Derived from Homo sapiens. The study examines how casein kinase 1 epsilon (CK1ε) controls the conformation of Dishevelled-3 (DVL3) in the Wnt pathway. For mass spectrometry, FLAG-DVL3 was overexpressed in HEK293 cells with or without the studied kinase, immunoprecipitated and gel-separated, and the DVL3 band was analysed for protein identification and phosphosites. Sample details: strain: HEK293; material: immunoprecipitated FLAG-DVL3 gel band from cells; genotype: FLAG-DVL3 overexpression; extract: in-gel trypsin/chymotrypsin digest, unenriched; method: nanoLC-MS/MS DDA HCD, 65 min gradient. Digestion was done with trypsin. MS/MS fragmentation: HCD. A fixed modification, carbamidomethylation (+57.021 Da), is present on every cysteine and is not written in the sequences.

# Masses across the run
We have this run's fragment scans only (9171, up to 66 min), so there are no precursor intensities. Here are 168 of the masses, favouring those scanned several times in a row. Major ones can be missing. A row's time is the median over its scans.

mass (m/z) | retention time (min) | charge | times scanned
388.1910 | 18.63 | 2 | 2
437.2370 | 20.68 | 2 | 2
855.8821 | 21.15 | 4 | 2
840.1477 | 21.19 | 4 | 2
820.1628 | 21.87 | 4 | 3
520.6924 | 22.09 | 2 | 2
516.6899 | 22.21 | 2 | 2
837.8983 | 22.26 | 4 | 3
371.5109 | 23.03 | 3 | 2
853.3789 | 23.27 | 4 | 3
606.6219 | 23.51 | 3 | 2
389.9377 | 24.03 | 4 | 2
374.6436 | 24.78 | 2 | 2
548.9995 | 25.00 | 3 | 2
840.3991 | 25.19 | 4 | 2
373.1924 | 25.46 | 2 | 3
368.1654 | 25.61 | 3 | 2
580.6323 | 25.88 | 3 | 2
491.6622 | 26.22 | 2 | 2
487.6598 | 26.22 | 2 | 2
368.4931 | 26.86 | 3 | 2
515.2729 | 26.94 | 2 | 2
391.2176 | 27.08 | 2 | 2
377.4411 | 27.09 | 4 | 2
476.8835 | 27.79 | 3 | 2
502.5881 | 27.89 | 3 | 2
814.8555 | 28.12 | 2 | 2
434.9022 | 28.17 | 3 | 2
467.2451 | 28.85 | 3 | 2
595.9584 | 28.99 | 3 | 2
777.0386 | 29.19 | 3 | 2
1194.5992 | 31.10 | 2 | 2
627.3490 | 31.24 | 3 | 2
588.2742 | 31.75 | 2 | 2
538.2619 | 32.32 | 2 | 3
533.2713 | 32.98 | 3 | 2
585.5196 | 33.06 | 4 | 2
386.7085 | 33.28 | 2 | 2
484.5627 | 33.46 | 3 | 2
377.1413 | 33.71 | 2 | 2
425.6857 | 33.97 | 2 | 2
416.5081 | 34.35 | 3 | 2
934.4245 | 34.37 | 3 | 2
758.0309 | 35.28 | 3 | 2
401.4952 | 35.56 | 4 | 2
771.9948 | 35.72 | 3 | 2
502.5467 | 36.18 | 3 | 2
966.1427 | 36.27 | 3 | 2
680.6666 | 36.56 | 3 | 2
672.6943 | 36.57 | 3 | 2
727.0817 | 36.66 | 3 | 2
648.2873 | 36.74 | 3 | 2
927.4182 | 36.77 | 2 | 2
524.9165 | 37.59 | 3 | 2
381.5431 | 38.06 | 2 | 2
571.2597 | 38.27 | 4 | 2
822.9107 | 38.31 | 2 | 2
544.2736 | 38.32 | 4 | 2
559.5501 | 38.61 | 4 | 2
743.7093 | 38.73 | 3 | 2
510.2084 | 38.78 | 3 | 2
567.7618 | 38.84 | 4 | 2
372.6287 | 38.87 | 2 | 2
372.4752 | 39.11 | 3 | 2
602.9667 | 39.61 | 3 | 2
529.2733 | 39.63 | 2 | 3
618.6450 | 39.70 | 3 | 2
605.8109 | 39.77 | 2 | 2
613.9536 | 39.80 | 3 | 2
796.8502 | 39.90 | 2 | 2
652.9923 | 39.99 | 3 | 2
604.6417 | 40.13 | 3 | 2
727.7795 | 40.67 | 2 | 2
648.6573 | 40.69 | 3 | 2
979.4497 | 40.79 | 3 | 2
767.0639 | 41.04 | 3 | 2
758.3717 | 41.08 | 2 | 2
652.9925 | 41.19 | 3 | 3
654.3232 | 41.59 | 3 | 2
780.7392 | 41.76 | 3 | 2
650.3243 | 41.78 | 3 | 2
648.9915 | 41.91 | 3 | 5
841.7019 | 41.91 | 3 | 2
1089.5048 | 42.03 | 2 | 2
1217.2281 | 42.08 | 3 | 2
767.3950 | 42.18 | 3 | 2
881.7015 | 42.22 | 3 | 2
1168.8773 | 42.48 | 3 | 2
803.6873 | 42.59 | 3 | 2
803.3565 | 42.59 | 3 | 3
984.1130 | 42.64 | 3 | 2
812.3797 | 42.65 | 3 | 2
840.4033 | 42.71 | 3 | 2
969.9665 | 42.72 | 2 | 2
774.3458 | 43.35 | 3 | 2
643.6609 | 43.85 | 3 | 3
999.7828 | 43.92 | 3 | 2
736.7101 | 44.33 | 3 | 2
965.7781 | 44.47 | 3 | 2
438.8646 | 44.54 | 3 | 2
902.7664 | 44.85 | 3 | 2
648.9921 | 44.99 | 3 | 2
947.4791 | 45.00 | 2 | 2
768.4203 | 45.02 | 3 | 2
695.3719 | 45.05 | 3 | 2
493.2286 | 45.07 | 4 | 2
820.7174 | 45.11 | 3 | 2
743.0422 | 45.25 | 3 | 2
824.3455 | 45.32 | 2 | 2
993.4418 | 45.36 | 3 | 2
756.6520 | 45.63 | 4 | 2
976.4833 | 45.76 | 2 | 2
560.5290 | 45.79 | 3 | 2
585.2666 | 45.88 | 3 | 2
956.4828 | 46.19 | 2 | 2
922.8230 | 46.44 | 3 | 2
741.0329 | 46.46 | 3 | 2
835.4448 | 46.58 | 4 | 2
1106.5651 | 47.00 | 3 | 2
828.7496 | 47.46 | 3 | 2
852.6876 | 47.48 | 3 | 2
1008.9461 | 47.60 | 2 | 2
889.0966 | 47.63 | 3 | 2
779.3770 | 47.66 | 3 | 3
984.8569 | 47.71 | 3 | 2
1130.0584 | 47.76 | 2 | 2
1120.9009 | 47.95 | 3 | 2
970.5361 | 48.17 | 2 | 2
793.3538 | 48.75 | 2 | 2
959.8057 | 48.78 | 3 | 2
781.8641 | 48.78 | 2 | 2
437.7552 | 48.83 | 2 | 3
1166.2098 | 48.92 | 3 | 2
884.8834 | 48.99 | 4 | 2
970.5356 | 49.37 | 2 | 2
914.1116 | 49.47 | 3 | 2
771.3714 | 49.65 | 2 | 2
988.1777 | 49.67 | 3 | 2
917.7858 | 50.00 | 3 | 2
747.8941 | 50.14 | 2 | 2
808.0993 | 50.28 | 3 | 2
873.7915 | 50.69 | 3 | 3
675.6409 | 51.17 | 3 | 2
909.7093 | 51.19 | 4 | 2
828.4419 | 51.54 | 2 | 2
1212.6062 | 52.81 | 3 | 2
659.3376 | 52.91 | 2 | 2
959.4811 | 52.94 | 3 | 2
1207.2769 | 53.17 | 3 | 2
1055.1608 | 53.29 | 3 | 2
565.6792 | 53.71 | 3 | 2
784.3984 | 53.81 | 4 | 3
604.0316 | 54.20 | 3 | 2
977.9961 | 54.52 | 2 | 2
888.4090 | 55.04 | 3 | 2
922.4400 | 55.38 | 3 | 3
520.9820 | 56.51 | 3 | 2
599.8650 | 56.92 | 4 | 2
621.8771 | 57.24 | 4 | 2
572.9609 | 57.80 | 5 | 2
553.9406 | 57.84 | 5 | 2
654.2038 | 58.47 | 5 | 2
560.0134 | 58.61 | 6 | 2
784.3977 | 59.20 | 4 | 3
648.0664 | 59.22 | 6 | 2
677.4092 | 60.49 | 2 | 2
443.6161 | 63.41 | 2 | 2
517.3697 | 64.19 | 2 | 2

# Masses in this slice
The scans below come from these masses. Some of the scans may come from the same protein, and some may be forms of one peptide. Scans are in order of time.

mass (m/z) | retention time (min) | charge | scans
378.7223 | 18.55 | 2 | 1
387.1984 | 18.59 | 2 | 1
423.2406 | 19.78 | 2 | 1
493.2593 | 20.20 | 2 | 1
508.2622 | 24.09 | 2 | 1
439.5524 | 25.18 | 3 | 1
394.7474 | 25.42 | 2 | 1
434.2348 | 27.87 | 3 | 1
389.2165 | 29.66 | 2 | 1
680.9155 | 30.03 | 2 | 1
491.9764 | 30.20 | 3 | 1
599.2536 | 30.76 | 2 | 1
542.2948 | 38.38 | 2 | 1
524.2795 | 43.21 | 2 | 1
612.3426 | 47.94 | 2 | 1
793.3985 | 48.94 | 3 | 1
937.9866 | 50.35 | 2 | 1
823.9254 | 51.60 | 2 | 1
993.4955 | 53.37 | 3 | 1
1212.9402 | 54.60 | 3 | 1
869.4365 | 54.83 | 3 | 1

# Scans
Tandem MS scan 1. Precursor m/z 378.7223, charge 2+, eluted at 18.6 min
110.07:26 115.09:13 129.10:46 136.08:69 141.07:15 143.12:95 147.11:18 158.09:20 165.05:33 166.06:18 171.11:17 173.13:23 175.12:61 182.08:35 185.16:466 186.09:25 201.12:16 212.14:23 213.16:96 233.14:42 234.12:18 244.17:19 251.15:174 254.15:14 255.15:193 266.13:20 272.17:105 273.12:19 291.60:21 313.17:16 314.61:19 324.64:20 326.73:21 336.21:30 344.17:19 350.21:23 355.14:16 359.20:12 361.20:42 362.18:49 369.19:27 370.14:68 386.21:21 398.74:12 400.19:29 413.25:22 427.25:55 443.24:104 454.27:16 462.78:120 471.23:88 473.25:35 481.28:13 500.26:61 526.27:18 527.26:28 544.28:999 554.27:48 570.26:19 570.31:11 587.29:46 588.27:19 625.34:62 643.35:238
Plausible peptides:
* IVTGNPR: 0.99
Source protein: Slit homolog 2 protein (SLIT2, O94813) (or a close relative)
Explained peaks: y5 = 544.28 | a2 = 185.16 | y6 = 643.35 | y2-NH3 = 255.15 | y2 = 272.17 | y4 = 443.24 | b2 = 213.16 | y6-H2O = 625.34 | y1 = 175.12 | y5-NH3 = 527.26 | y3-NH3 = 369.19 | int(VT-CO) = 173.13 | y3 = 386.21 | y1-NH3 = 158.09 | int(TGN) = 273.12 | y5-H2O = 526.27 | int(VT) = 201.12 | y6-H2O++ = 313.17

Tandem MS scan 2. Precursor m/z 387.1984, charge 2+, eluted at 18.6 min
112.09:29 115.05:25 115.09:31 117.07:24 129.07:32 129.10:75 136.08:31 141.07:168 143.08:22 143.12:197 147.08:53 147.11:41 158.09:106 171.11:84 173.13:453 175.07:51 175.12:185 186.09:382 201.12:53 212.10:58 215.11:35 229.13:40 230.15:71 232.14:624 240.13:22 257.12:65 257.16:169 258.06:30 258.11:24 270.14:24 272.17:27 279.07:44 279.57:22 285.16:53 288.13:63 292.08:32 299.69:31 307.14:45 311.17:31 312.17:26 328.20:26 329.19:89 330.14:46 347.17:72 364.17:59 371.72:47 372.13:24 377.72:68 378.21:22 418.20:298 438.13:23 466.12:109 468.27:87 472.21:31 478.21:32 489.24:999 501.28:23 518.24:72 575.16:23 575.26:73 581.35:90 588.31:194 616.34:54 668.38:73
Plausible peptides:
* GGAVAADGR: 0.99
Source protein: Segment polarity protein dishevelled homolog DVL-3 (DVL3, Q92997) (or a close relative)
Explained peaks: y5 = 489.24 | y2 = 232.14 | b3 = 186.09 | y4 = 418.20 | int(AV-CO) = 143.12 | y6 = 588.31 | y1 = 175.12 | a4 = 257.16 | a3 = 158.09 | int(AV) = 171.11 | y3 = 347.17 | b4 = 285.16 | y3-NH3 = 330.14 | y2-NH3 = 215.11 | int(GA) = 129.07 | y5-NH3 = 472.21 | int(AA-CO) = 115.09 | immonium R-NH3 = 112.09 | b2 = 115.05 | int(AAD) = 258.11 | int(AA) = 143.08

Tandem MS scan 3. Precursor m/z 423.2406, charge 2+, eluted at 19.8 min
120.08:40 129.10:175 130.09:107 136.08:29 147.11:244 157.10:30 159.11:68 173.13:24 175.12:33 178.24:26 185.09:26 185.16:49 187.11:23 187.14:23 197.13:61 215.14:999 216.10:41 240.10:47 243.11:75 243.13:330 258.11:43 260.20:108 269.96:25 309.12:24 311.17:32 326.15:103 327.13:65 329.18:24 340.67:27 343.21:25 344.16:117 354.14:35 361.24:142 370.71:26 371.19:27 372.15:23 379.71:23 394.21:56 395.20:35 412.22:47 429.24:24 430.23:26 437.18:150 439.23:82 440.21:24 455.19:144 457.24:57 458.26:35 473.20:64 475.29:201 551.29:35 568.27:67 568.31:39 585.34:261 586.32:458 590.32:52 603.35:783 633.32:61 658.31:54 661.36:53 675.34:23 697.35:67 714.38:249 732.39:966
Plausible peptides:
* LEQNTIK: 0.99
Source protein: Slit homolog 2 protein (SLIT2, O94813)
Explained peaks: a2 = 215.14 | y6 = 732.39 | y5 = 603.35 | y5-NH3 = 586.32 | b2 = 243.13 | y5-H2O = 585.34 | y6-H2O = 714.38 | y1 = 147.11 | y4 = 475.29 | y1-H2O = 129.10 | y3 = 361.24 | int(QNT) = 344.16 | y2 = 260.20 | y1-NH3 = 130.09 | int(QNT-H2O) = 326.15 | int(QN) = 243.11 | b5-H2O = 568.27 | int(EQNT) = 473.20 | int(QNTI) = 457.24 | int(EQ-H2O) = 240.10 | int(EQ) = 258.11 | int(NT) = 216.10 | y4-NH3 = 458.26 | int(EQN-H2O) = 354.14 | int(NTI-H2O) = 311.17 | b3 = 371.19 | int(NTI) = 329.18 | int(EQN) = 372.15

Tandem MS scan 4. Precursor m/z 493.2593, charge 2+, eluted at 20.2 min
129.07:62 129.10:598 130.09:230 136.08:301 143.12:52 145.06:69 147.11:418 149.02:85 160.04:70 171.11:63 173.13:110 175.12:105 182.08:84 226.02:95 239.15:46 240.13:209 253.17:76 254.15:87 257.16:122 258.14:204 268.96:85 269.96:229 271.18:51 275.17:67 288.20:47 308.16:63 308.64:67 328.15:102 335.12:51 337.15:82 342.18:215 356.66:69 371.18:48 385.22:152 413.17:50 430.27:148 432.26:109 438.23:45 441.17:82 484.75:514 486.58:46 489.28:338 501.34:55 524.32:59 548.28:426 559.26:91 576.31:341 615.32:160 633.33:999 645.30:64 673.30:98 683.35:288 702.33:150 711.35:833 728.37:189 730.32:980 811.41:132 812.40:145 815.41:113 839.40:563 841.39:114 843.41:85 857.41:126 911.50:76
Plausible peptides:
* IRDYYQK: 0.90
Source protein: Slit homolog 2 protein (SLIT2, O94813)
Explained peaks: b5 = 711.35 | y1-H2O = 129.10 | b6 = 839.40 | precursor-NH3++ = 484.75 | b4 = 548.28 | y1 = 147.11 | immonium Y = 136.08 | a5 = 683.35 | y1-NH3 = 130.09 | y2-NH3 = 258.14 | b3 = 385.22 | a6 = 811.41 | y2-H2O = 257.16 | b2-NH3 = 253.17 | y2 = 275.17 | y3 = 438.23

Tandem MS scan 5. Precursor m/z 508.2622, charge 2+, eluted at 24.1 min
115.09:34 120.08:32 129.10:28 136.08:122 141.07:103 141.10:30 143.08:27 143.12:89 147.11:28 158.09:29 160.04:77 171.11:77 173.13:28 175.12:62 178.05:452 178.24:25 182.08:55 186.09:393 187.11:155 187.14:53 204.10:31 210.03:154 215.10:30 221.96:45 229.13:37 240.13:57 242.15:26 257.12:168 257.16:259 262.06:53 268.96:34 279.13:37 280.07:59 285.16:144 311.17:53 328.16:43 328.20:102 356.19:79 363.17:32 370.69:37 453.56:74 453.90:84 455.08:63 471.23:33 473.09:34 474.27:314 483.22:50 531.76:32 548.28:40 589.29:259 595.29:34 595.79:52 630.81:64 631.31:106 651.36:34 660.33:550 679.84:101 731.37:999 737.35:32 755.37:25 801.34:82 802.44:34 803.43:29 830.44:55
Compared with scan 2, the neutral mass is about 242.13 Da heavier. Recurring here: scan 2's b3 and b4. Shifted by that mass: scan 2's y2 to 474.27 (y4 here), y3 to 589.29 (y5 here), y4 to 660.33 (y6 here), y5 to 731.37 (y7 here), y6 to 830.44 (y8 here).
Plausible peptides:
* GGAVAADGRIE: 0.99
Source protein: Segment polarity protein dishevelled homolog DVL-3 (DVL3, Q92997) (or a close relative)
Explained peaks: y7 = 731.37 | y6 = 660.33 | b3 = 186.09 | y4 = 474.27 | y5 = 589.29 | a4 = 257.16 | b4 = 285.16 | a5 = 328.20 | int(AV-CO) = 143.12 | b5 = 356.19 | int(AV) = 171.11 | y8 = 830.44 | int(AA-CO) = 115.09 | a3 = 158.09 | int(AA) = 143.08 | int(AVA) = 242.15 | b9 = 755.37

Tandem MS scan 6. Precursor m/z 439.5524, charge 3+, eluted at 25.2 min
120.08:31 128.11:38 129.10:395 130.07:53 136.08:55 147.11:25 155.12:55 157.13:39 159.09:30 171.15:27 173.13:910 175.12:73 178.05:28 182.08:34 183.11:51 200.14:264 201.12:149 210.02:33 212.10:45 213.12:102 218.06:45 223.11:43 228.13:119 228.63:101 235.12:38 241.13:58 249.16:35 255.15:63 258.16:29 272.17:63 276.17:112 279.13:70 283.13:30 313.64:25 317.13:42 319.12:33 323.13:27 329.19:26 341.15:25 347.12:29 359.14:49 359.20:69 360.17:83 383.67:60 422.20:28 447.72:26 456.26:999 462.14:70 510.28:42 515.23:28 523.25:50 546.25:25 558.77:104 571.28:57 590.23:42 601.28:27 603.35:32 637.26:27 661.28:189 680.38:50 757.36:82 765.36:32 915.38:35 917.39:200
Plausible peptides:
* TVAKCWDPSPR: 0.99
Source protein: Segment polarity protein dishevelled homolog DVL-3 (DVL3, Q92997)
Explained peaks: y4 = 456.26 | a2 = 173.13 | int(AK) = 200.14 | y7 = 917.39 | b2 = 201.12 | y9++ = 558.77 | y4++ = 228.63 | int(AKC) = 360.17 | y6 = 757.36 | y1 = 175.12 | int(CWD) = 462.14 | y3 = 359.20 | y2 = 272.17 | y2-NH3 = 255.15 | y5 = 571.28 | b2-H2O = 183.11 | b9++ = 523.25 | int(KCWD) = 590.23 | int(CW-CO) = 319.12 | immonium W = 159.09 | int(CW) = 347.12 | int(AKCW) = 546.25

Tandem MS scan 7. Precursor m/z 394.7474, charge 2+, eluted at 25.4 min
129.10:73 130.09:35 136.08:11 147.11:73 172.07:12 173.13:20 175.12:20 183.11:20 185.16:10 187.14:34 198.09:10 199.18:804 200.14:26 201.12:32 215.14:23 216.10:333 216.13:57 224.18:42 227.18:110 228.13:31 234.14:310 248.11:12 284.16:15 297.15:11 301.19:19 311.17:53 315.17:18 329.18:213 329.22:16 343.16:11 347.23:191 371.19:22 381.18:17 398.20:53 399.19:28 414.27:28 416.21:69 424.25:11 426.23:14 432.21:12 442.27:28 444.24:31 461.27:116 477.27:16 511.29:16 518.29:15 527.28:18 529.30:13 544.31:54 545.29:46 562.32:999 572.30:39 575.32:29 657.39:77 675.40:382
Plausible peptides:
* IITNLSK: 0.99
Source protein: Slit homolog 2 protein (SLIT2, O94813) (or a close relative)
Explained peaks: y5 = 562.32 | a2 = 199.18 | y6 = 675.40 | int(TN) = 216.10 | y2 = 234.14 | int(ITN) = 329.18 | y3 = 347.23 | y4 = 461.27 | b2 = 227.18 | y6-H2O = 657.39 | y1 = 147.11 | y1-H2O = 129.10 | int(TNLS) = 416.21 | y2-H2O = 216.13 | y5-H2O = 544.31 | int(ITN-H2O) = 311.17 | y5-NH3 = 545.29 | y1-NH3 = 130.09 | int(IT-CO) = 187.14 | int(LS) = 201.12 | int(NL) = 228.13 | y4-NH3 = 444.24 | b4 = 442.27 | a4 = 414.27 | int(NL-CO) = 200.14 | int(IT) = 215.14 | int(LS-CO) = 173.13 | int(LS-H2O) = 183.11 | int(NLS) = 315.17 | y3-H2O = 329.22 | int(NLS-H2O) = 297.15 | b4-H2O = 424.25 | int(TN-H2O) = 198.09

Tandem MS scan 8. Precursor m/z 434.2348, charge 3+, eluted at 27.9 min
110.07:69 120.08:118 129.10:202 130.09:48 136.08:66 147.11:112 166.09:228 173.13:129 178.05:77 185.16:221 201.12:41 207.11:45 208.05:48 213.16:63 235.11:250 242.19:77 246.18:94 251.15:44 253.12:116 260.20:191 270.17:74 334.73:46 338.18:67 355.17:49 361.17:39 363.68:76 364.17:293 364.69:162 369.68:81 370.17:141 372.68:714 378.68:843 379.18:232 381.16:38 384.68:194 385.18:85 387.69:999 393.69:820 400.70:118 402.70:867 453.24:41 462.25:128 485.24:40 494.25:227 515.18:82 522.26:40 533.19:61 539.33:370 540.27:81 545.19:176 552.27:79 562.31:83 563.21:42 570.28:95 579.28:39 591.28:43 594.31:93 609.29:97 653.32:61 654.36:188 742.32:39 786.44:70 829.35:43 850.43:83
Plausible peptides:
* LSIHSDM[+15.9949]AAIVK: 0.85
Source protein: Segment polarity protein dishevelled homolog DVL-3 (DVL3, Q92997)
Explained peaks: y9++ = 494.25 | y1-H2O = 129.10 | a2 = 173.13 | y9-CH4SO++ = 462.25 | y1 = 147.11 | y2 = 246.18 | y11++ = 594.31 | y11-CH4SO++ = 562.31 | y8 = 850.43 | y8-CH4SO = 786.44 | immonium H = 110.07 | b6 = 653.32 | y1-NH3 = 130.09 | b2 = 201.12 | y9-H2O++ = 485.24

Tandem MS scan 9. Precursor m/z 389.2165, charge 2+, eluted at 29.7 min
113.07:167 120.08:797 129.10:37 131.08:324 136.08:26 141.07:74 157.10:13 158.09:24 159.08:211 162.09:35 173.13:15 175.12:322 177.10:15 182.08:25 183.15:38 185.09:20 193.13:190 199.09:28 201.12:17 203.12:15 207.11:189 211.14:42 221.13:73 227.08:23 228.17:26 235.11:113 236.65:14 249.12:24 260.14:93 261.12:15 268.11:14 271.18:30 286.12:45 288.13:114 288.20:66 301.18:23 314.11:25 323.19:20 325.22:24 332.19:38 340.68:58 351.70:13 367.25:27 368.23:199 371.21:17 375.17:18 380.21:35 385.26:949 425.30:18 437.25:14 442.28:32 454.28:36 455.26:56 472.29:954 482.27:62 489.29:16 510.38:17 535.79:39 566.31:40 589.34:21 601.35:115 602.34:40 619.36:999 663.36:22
Plausible peptides:
* GTFSPLR: 0.99
Source protein: Slit homolog 2 protein (SLIT2, O94813)
Explained peaks: y5 = 619.36 | y4 = 472.29 | y3 = 385.26 | immonium F = 120.08 | a2 = 131.08 | y1 = 175.12 | b2 = 159.08 | y3-NH3 = 368.23 | int(FS-CO) = 207.11 | y5-H2O = 601.35 | b3-H2O = 288.13 | int(FS) = 235.11 | b2-H2O = 141.07 | int(TF-CO) = 221.13 | y2 = 288.20 | y4-NH3 = 455.26 | int(PL) = 211.14 | int(PL-CO) = 183.15 | y4-H2O = 454.28 | precursor-H2O++ = 380.21 | y2-NH3 = 271.18 | y3-H2O = 367.25 | int(TF) = 249.12 | y1-NH3 = 158.09 | y5-H2O++ = 301.18 | int(SP) = 185.09 | b4-H2O = 375.17 | y4++ = 236.65 | int(SP-CO) = 157.10 | y6-H2O++ = 351.70

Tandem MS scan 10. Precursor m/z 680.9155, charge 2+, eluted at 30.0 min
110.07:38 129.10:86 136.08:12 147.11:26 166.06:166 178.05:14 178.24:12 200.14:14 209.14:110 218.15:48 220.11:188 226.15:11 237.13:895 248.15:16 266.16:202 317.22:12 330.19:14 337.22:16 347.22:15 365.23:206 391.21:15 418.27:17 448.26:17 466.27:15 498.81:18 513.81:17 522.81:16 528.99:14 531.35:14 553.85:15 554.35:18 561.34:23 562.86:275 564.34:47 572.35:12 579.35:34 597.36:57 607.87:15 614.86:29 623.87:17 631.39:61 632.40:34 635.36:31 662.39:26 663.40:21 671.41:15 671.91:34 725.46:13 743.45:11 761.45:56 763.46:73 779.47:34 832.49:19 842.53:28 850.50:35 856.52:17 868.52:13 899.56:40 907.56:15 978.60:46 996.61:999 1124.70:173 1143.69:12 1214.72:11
Plausible peptides:
* VHKPGPITLTVAK: 0.90
Source protein: Segment polarity protein dishevelled homolog DVL-3 (DVL3, Q92997)
Explained peaks: y10 = 996.61 | b2 = 237.13 | y11++ = 562.86 | b3 = 365.23 | int(HK) = 266.16 | y11 = 1124.70 | a2 = 209.14 | y1-H2O = 129.10 | y12++ = 631.39 | y2 = 218.15 | y10-H2O = 978.60 | y9 = 899.56 | immonium H = 110.07 | y6 = 632.40 | int(PGPITL) = 579.35 | y8 = 842.53 | y1 = 147.11 | y11-NH3++ = 554.35 | y10++ = 498.81 | y4 = 418.27 | b10-H2O++ = 513.81 | b10++ = 522.81 | b12++ = 607.87 | y11-H2O++ = 553.85 | int(PGPIT) = 466.27 | b3-H2O = 347.22 | y5 = 531.35 | y2-H2O = 200.14 | b11++ = 572.35 | y3 = 317.22 | b11 = 1143.69 | int(KP) = 226.15 | b12 = 1214.72

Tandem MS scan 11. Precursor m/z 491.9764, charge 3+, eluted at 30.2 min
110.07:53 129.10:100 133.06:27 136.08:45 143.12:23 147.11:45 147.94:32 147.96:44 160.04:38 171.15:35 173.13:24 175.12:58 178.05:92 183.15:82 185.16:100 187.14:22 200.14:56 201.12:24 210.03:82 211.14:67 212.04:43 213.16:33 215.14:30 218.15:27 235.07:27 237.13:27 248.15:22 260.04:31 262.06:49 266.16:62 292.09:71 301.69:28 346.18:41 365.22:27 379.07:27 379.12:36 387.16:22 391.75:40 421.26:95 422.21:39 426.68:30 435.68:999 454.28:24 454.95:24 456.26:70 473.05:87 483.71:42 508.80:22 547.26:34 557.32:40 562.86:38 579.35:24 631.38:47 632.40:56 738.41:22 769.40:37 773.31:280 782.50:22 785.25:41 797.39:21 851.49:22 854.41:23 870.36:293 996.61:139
Relative to scan 10, this peptide measures about 113.09 Da heavier. Shared peaks include scan 10's y1, y2, y10, y11++ and y12++. Shifted by that mass, divided by the ion's charge: scan 10's b10++ to 579.35 (b11++ here).
Plausible peptides:
* IVHKPGPITLTVAK: 0.90
Source protein: Segment polarity protein dishevelled homolog DVL-3 (DVL3, Q92997)
Explained peaks: y10 = 996.61 | y1-H2O = 129.10 | a2 = 185.16 | y12+++ = 421.26 | y2-H2O = 200.14 | immonium H = 110.07 | y12++ = 631.38 | y1 = 147.11 | y11++ = 562.86 | b2 = 213.16 | y2 = 218.15 | b7++ = 365.22 | y13+++ = 454.28 | y2-NH3 = 201.12 | b11++ = 579.35

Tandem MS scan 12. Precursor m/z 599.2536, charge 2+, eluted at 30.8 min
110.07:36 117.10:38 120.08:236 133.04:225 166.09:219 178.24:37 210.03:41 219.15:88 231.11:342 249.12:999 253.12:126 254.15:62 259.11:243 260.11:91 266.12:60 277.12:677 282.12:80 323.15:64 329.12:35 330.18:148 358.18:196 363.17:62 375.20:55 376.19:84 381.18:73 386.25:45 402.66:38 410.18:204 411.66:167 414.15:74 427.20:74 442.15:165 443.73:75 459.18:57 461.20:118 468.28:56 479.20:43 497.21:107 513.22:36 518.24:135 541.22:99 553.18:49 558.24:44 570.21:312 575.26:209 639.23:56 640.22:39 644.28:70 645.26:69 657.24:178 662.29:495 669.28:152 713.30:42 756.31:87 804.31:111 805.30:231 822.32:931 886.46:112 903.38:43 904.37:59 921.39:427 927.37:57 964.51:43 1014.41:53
Plausible peptides:
* EFVCSGHQSF: 0.99
Source protein: Slit homolog 2 protein (SLIT2, O94813)
Explained peaks: a2 = 249.12 | y7 = 822.32 | b2 = 277.12 | y6 = 662.29 | y8 = 921.39 | b2-H2O = 259.11 | immonium F = 120.08 | y7-NH3 = 805.30 | immonium C(cam) = 133.04 | y1 = 166.09 | y5 = 575.26 | int(SGHQ) = 410.18 | b3-H2O = 358.18 | y7++ = 411.66 | int(CSGH) = 442.15 | y4 = 518.24 | y2 = 253.12 | y8++ = 461.20 | y7-H2O = 804.31 | int(VC) = 260.11 | b3 = 376.19 | int(SGH) = 282.12 | y3 = 381.18 | y6-H2O = 644.28 | y6-NH3 = 645.26 | int(GHQ) = 323.15 | y3-H2O = 363.17 | int(HQ) = 266.12 | y8-NH3 = 904.37 | b8-H2O = 927.37 | b9-H2O = 1014.41 | y8-H2O = 903.38 | y7-H2O++ = 402.66 | immonium H = 110.07

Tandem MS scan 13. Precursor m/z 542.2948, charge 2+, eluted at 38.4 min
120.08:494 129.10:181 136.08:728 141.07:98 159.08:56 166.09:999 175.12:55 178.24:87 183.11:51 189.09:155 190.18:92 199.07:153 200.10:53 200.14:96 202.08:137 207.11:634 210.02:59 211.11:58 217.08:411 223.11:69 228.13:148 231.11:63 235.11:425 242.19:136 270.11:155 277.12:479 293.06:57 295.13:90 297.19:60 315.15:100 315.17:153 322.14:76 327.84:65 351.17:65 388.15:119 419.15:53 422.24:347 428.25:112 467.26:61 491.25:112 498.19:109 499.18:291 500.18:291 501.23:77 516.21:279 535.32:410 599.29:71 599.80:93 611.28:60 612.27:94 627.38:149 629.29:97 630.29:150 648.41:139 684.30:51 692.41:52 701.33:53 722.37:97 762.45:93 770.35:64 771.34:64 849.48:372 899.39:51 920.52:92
Plausible peptides:
* YASNLLKAGF: 0.99
Source protein: Segment polarity protein dishevelled homolog DVL-3 (DVL3, Q92997)
Explained peaks: y1 = 166.09 | immonium Y = 136.08 | a2 = 207.11 | immonium F = 120.08 | b2 = 235.11 | y5 = 535.32 | y8 = 849.48 | y4 = 422.24 | int(SNL) = 315.17 | int(NL) = 228.13 | y6 = 648.41 | int(SN) = 202.08 | int(LK) = 242.19 | int(SNLL) = 428.25 | int(AS-H2O) = 141.07 | int(KA) = 200.14 | y7 = 762.45 | y9 = 920.52 | b3 = 322.14 | y2 = 223.11 | int(AS) = 159.08 | b4-NH3 = 419.15

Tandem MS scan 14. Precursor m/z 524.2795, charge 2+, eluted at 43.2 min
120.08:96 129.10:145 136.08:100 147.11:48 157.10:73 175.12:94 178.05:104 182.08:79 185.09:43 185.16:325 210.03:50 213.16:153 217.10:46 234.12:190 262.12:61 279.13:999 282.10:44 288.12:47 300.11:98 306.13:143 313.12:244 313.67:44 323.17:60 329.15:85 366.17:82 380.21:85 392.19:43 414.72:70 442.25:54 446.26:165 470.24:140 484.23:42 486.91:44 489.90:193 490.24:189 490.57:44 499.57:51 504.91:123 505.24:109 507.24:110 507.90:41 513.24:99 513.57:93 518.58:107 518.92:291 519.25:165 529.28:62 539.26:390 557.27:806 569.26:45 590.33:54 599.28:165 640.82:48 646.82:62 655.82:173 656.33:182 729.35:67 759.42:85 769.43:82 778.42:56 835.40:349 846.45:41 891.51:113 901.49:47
Plausible peptides:
* VIPPGAFSPY: 0.99
Source protein: Slit homolog 2 protein (SLIT2, O94813)
Explained peaks: y2 = 279.13 | int(PPGAFS) = 557.27 | y8 = 835.40 | a2 = 185.16 | b2 = 213.16 | int(PPGAF) = 470.24 | immonium Y = 136.08 | y4 = 513.24 | immonium F = 120.08 | y3 = 366.17 | b8 = 769.43 | y1 = 182.08 | int(PPGA) = 323.17

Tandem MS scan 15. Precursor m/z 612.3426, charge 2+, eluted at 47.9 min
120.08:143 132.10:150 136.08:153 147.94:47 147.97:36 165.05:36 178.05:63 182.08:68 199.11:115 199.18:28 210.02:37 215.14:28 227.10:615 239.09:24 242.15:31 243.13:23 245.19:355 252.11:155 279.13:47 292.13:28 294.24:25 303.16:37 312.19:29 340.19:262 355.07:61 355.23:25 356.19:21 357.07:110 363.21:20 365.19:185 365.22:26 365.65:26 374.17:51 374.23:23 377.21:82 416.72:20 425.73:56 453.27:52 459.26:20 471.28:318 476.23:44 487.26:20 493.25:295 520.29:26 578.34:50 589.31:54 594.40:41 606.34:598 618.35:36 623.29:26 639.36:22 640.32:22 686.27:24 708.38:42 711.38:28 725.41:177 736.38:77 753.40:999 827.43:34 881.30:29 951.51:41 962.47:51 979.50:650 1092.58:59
Plausible peptides:
* NHLQLFPELL: 0.99
Source protein: Slit homolog 2 protein (SLIT2, O94813)
Explained peaks: b6 = 753.40 | b8 = 979.50 | int(PE) = 227.10 | b5 = 606.34 | y2 = 245.19 | y4 = 471.28 | b4 = 493.25 | int(PEL) = 340.19 | b3 = 365.19 | a6 = 725.41 | b2 = 252.11 | y1 = 132.10 | immonium F = 120.08 | int(PE-CO) = 199.11 | b6++ = 377.21 | b6-NH3 = 736.38 | b9 = 1092.58 | b7++ = 425.73 | b5-NH3 = 589.31 | y4-H2O = 453.27 | int(FPE) = 374.17 | b8-NH3 = 962.47 | a5 = 578.34 | b4-NH3 = 476.23 | a8 = 951.51 | y5 = 618.35 | int(LQ) = 242.15 | int(EL-CO) = 215.14 | int(LQL) = 355.23 | y3 = 374.23 | int(EL) = 243.13 | int(LFPE) = 487.26

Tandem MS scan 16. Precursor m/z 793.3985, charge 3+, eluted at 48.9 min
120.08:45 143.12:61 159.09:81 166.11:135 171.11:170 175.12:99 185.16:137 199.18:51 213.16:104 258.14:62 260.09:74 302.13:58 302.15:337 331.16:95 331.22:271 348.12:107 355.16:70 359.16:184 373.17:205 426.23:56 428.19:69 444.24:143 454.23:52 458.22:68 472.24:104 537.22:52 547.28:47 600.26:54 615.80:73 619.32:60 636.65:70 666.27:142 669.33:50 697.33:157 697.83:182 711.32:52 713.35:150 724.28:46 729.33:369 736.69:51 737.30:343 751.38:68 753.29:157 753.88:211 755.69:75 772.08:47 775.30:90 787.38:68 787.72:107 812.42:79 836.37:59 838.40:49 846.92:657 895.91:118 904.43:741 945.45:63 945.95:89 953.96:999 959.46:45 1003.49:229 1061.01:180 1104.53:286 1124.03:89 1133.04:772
Plausible peptides:
* IGSDVVDWLYHNVEGFTDRR: 0.90
Source protein: Segment polarity protein dishevelled homolog DVL-3 (DVL3, Q92997)
Explained peaks: y15++ = 953.96 | y19++ = 1133.04 | y14++ = 904.43 | y13++ = 846.92 | y18++ = 1104.53 | y2 = 331.22 | y16++ = 1003.49 | y12++ = 753.88 | b4 = 373.17 | int(GSDV) = 359.16 | y11++ 13C = 697.83 | y17++ = 1061.01 | b2 = 171.11 | y11++ = 697.33 | a5 = 444.24 | y2++ = 166.11 | y14-NH3++ = 895.91 | precursor-NH3+++ = 787.72 | b5 = 472.24 | y1 = 175.12 | y19-H2O++ = 1124.03 | y15-NH3++ 13C = 945.95 | immonium W = 159.09 | y19+++ = 755.69 | int(GSD) = 260.09 | y10++ = 615.80 | b4-H2O = 355.16 | y6 = 751.38 | precursor-H2O+++ = 787.38 | y15-NH3++ = 945.45 | b3 = 258.14 | a2 = 143.12 | int(SDV) = 302.13 | b5-H2O = 454.23 | y18+++ = 736.69 | y13-NH3++ = 838.40 | y9++ = 547.28 | immonium F = 120.08

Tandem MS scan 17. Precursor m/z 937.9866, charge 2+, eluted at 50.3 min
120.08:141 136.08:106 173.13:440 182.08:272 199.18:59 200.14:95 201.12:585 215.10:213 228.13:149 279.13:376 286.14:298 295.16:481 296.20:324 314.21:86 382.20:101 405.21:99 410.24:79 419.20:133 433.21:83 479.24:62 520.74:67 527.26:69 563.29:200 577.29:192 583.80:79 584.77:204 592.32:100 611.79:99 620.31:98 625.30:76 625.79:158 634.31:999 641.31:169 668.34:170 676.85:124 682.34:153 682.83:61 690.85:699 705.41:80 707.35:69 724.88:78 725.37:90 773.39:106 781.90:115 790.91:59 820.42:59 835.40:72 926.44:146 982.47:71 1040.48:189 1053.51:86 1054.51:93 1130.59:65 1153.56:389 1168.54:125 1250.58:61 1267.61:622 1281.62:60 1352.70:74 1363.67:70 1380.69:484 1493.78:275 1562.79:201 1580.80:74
Plausible peptides:
* VDAFQDLHNLNLLSLY: 0.99
Source protein: Slit homolog 2 protein (SLIT2, O94813)
Explained peaks: b11++ = 634.31 | b12++ = 690.85 | b11 = 1267.61 | int(LS) = 201.12 | b12 = 1380.69 | y2 = 295.16 | int(LS-CO) = 173.13 | b10 = 1153.56 | int(LLS-H2O) = 296.20 | b3 = 286.14 | b13 = 1493.78 | y1 = 182.08 | b2 = 215.10 | b14-H2O = 1562.79 | b10++ = 577.29 | b9 = 1040.48 | b11-NH3++ = 625.79 | b12-NH3++ = 682.34 | int(NL) = 228.13 | b8 = 926.44 | immonium F = 120.08 | b14-H2O++ = 781.90 | immonium Y = 136.08 | y3 = 382.20 | a4 = 405.21 | int(NL-CO) = 200.14 | int(LLS) = 314.21 | b4 = 433.21 | b11-H2O++ = 625.30 | b14 = 1580.80 | a12 = 1352.70 | b12-NH3 = 1363.67 | b9++ = 520.74 | int(HNLN) = 479.24 | b11-NH3 = 1250.58 | b14++ = 790.91

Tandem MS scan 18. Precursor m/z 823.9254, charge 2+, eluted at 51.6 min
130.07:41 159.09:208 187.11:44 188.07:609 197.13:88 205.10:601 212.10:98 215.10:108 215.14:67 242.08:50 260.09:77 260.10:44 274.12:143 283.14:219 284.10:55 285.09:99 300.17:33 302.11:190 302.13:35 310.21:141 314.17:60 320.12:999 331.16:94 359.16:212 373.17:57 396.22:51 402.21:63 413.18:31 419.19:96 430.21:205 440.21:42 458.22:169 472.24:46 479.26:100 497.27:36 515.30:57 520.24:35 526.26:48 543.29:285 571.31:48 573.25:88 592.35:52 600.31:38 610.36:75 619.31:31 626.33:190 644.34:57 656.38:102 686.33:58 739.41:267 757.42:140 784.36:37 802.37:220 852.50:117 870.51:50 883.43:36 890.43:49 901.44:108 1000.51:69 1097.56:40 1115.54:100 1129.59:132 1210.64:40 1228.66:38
Plausible peptides:
* ITIPNAFIGSDVVDW: 0.50
* ITIPNAFLGSDVVDW: 0.50
Source protein: Segment polarity protein dishevelled homolog DVL-3 (DVL3, Q92997) (or a close relative)
Explained peaks for the leading candidate: y2 = 320.12 | y1 = 205.10 | int(PNAFI) = 543.29 | b7-H2O = 739.41 | int(PNA) = 283.14 | int(GSDV) = 359.16 | immonium W = 159.09 | int(PNAF) = 430.21 | y2-H2O = 302.11 | b3-H2O = 310.21 | b7 = 757.42 | b11 = 1129.59 | b8-H2O = 852.50 | int(DV) = 215.10 | int(PN) = 212.10 | y3 = 419.19 | b2-H2O = 197.13 | int(GSD) = 260.09 | b6 = 610.36 | b2 = 215.14 | int(DVV) = 314.17 | int(IGSD) = 373.17 | b6-H2O = 592.35 | int(IPNA) = 396.22 | b8 = 870.51 | int(GSD-H2O) = 242.08 | y8 = 890.43 | int(DV-CO) = 187.11 | b12-H2O = 1210.64 | b12 = 1228.66 | int(PNAFIG) = 600.31 | int(SDV) = 302.13

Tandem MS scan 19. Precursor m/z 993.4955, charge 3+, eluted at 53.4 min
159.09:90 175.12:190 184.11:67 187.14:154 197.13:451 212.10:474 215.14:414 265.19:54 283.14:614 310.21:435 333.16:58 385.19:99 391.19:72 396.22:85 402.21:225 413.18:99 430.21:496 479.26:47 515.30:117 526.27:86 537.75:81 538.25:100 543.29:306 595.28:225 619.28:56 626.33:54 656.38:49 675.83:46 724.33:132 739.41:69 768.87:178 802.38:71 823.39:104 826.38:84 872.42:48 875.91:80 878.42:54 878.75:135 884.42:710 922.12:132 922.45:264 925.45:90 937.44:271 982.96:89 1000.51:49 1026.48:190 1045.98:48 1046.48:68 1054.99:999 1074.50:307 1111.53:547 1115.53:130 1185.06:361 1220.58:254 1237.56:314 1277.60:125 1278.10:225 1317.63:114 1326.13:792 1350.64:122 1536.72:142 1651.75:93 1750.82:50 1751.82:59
Plausible peptides:
* ITIPNAFIGSDVVDWLYHNVEGFTDR: 0.99
Source protein: Segment polarity protein dishevelled homolog DVL-3 (DVL3, Q92997)
Explained peaks: y18++ = 1054.99 | y23++ = 1326.13 | y23+++ = 884.42 | int(PNA) = 283.14 | y19++ = 1111.53 | int(PNAF) = 430.21 | int(PN) = 212.10 | b2-H2O = 197.13 | b3-H2O = 310.21 | b2 = 215.14 | y20++ = 1185.06 | y10 = 1237.56 | y9 = 1074.50 | int(PNAFI) = 543.29 | y8 = 937.44 | y24+++ 13C = 922.45 | y21++ = 1220.58 | y5 = 595.28 | y22++ 13C = 1278.10 | y1 = 175.12 | y17++ = 1026.48 | y12++ = 768.87 | a2 = 187.14 | y12 = 1536.72 | y6 = 724.33 | y24+++ = 922.12 | y22++ = 1277.60 | y11 = 1350.64 | y23-NH3++ = 1317.63 | y7 = 823.39 | y9++ 13C = 538.25 | y13 = 1651.75 | immonium W = 159.09 | y15++ = 925.45 | y16++ = 982.96 | int(IPNA) = 396.22 | y13++ = 826.38 | y9++ = 537.75 | y14++ = 875.91 | y3 = 391.19 | b7-H2O = 739.41 | y18-NH3++ = 1046.48 | int(PN-CO) = 184.11 | y14 13C = 1751.82 | int(NAF) = 333.16 | y10++ = 619.28 | y14 = 1750.82 | y18-H2O++ = 1045.98 | y11++ = 675.83

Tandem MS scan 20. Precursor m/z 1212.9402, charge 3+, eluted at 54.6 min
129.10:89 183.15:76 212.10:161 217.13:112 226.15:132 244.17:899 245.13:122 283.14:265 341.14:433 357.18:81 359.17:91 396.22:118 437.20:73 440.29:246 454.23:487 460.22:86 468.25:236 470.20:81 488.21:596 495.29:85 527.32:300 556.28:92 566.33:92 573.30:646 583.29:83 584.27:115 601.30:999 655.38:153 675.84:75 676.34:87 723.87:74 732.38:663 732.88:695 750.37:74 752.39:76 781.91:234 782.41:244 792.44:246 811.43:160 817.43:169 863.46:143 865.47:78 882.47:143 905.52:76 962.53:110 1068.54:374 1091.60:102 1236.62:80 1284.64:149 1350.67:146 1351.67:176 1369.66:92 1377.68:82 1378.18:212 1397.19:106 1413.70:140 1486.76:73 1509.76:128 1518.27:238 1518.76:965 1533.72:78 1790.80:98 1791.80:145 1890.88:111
Plausible peptides:
* KPITDDDVDRISLCLKVLSECSPLMNDIFNK isolated at M+1: 0.35
* FNQTM[+15.9949]QPLLTAQNALLEDDTYRWWLRLQR: 0.05
* KPITDDDVDRISLCLKVLSECSPLMNDIFN[+0.9840]K: 0.05
Source protein: Coatomer subunit beta (COPB1, P53618), if the peptide is right
Explained peaks for the leading candidate: y6-H2O = 732.38 | b4 = 440.29 | b24++ = 1378.18 | b2 = 226.15 | y1-H2O = 129.10 | y6 = 750.37

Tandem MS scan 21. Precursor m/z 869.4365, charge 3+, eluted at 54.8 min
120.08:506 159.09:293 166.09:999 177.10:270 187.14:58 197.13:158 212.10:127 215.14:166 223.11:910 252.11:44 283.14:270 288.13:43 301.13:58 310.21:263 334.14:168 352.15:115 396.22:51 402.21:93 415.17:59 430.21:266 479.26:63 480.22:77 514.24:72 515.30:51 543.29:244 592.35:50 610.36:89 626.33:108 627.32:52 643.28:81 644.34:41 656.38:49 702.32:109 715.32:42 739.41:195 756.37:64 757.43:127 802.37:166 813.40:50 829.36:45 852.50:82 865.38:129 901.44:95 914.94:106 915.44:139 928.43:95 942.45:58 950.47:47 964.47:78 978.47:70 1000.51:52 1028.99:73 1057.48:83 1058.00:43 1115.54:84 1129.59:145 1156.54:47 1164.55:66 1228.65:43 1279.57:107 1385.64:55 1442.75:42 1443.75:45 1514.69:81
Against scan 19, the neutral mass is about 372.18 Da lighter. Recurring here: that scan's b2. Moved by the same mass: that scan's y5 to 223.11 (y2 here), y6 to 352.15 (y3 here), y9 to 702.32 (y6 here), y10 to 865.38 (y7 here), y11 to 978.47 (y8 here).
Plausible peptides:
* ITIPNAFIGSDVVDWLYHNVEGF: 0.99
Source protein: Segment polarity protein dishevelled homolog DVL-3 (DVL3, Q92997)
Explained peaks: y1 = 166.09 | y2 = 223.11 | immonium F = 120.08 | immonium W = 159.09 | int(PNA) = 283.14 | int(PNAF) = 430.21 | b3-H2O = 310.21 | int(PNAFI) = 543.29 | b7-H2O = 739.41 | y3-H2O = 334.14 | b2 = 215.14 | b2-H2O = 197.13 | b11 = 1129.59 | y7 = 865.38 | b7 = 757.43 | int(PN) = 212.10 | y3 = 352.15 | y6 = 702.32 | y10 = 1279.57 | b6 = 610.36 | b8-H2O = 852.50 | int(HNVE) = 480.22 | int(YHNV) = 514.24 | y8 = 978.47 | y9 = 1164.55 | int(YHN) = 415.17 | a2 = 187.14 | int(YH) = 301.13 | int(IPNA) = 396.22 | b6-H2O = 592.35 | b14 13C = 1443.75 | int(HN) = 252.11 | b12 = 1228.65 | b14 = 1442.75

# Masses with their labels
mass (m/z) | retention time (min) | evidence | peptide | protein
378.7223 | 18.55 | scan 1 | IVTGNPR | SLIT2 (or a close relative)
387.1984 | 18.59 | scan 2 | GGAVAADGR | DVL3 (or a close relative)
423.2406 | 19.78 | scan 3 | LEQNTIK | SLIT2
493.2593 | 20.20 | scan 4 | IRDYYQK | SLIT2
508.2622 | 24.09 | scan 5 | GGAVAADGRIE | DVL3 (or a close relative)
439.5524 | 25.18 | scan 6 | TVAKCWDPSPR | DVL3
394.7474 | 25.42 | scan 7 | IITNLSK | SLIT2 (or a close relative)
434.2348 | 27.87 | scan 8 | LSIHSDM[+15.9949]AAIVK | DVL3
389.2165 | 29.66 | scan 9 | GTFSPLR | SLIT2
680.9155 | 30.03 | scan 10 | VHKPGPITLTVAK | DVL3
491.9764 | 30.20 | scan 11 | IVHKPGPITLTVAK | DVL3
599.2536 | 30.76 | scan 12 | EFVCSGHQSF | SLIT2
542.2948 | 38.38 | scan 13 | YASNLLKAGF | DVL3
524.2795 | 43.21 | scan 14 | VIPPGAFSPY | SLIT2
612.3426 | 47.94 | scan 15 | NHLQLFPELL | SLIT2
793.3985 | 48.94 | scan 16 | IGSDVVDWLYHNVEGFTDRR | DVL3
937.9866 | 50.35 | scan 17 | VDAFQDLHNLNLLSLY | SLIT2
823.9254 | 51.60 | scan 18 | ITIPNAFIGSDVVDW (I or L uncertain) | DVL3 (or a close relative)
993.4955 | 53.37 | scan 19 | ITIPNAFIGSDVVDWLYHNVEGFTDR | DVL3
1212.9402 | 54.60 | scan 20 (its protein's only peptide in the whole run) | KPITDDDVDRISLCLKVLSECSPLMNDIFNK isolated at M+1 (only a guess) | COPB1, if the peptide is right (rests on one peptide)
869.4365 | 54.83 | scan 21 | ITIPNAFIGSDVVDWLYHNVEGF | DVL3

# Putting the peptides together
- Scans 1, 3, 4, 7, 9, 12, 14, 15 and 17: 9 peptides of Slit homolog 2 protein (SLIT2, O94813). These scans cover residues 113-122, 254-263, 307-323, 389-404, 414-420, 684-690, 1263-1269 and 1458-1464 of its 1529 residues. 2 of the peptides could also come from a close relative.
- Scans 2, 5, 6, 8, 10, 11, 13, 16, 18, 19 and 21: 11 peptides of Segment polarity protein dishevelled homolog DVL-3 (DVL3, Q92997). These scans cover residues 284-294, 322-342, 406-417, 436-462 and 467-476 of its 716 residues. 3 of the peptides could also come from a close relative.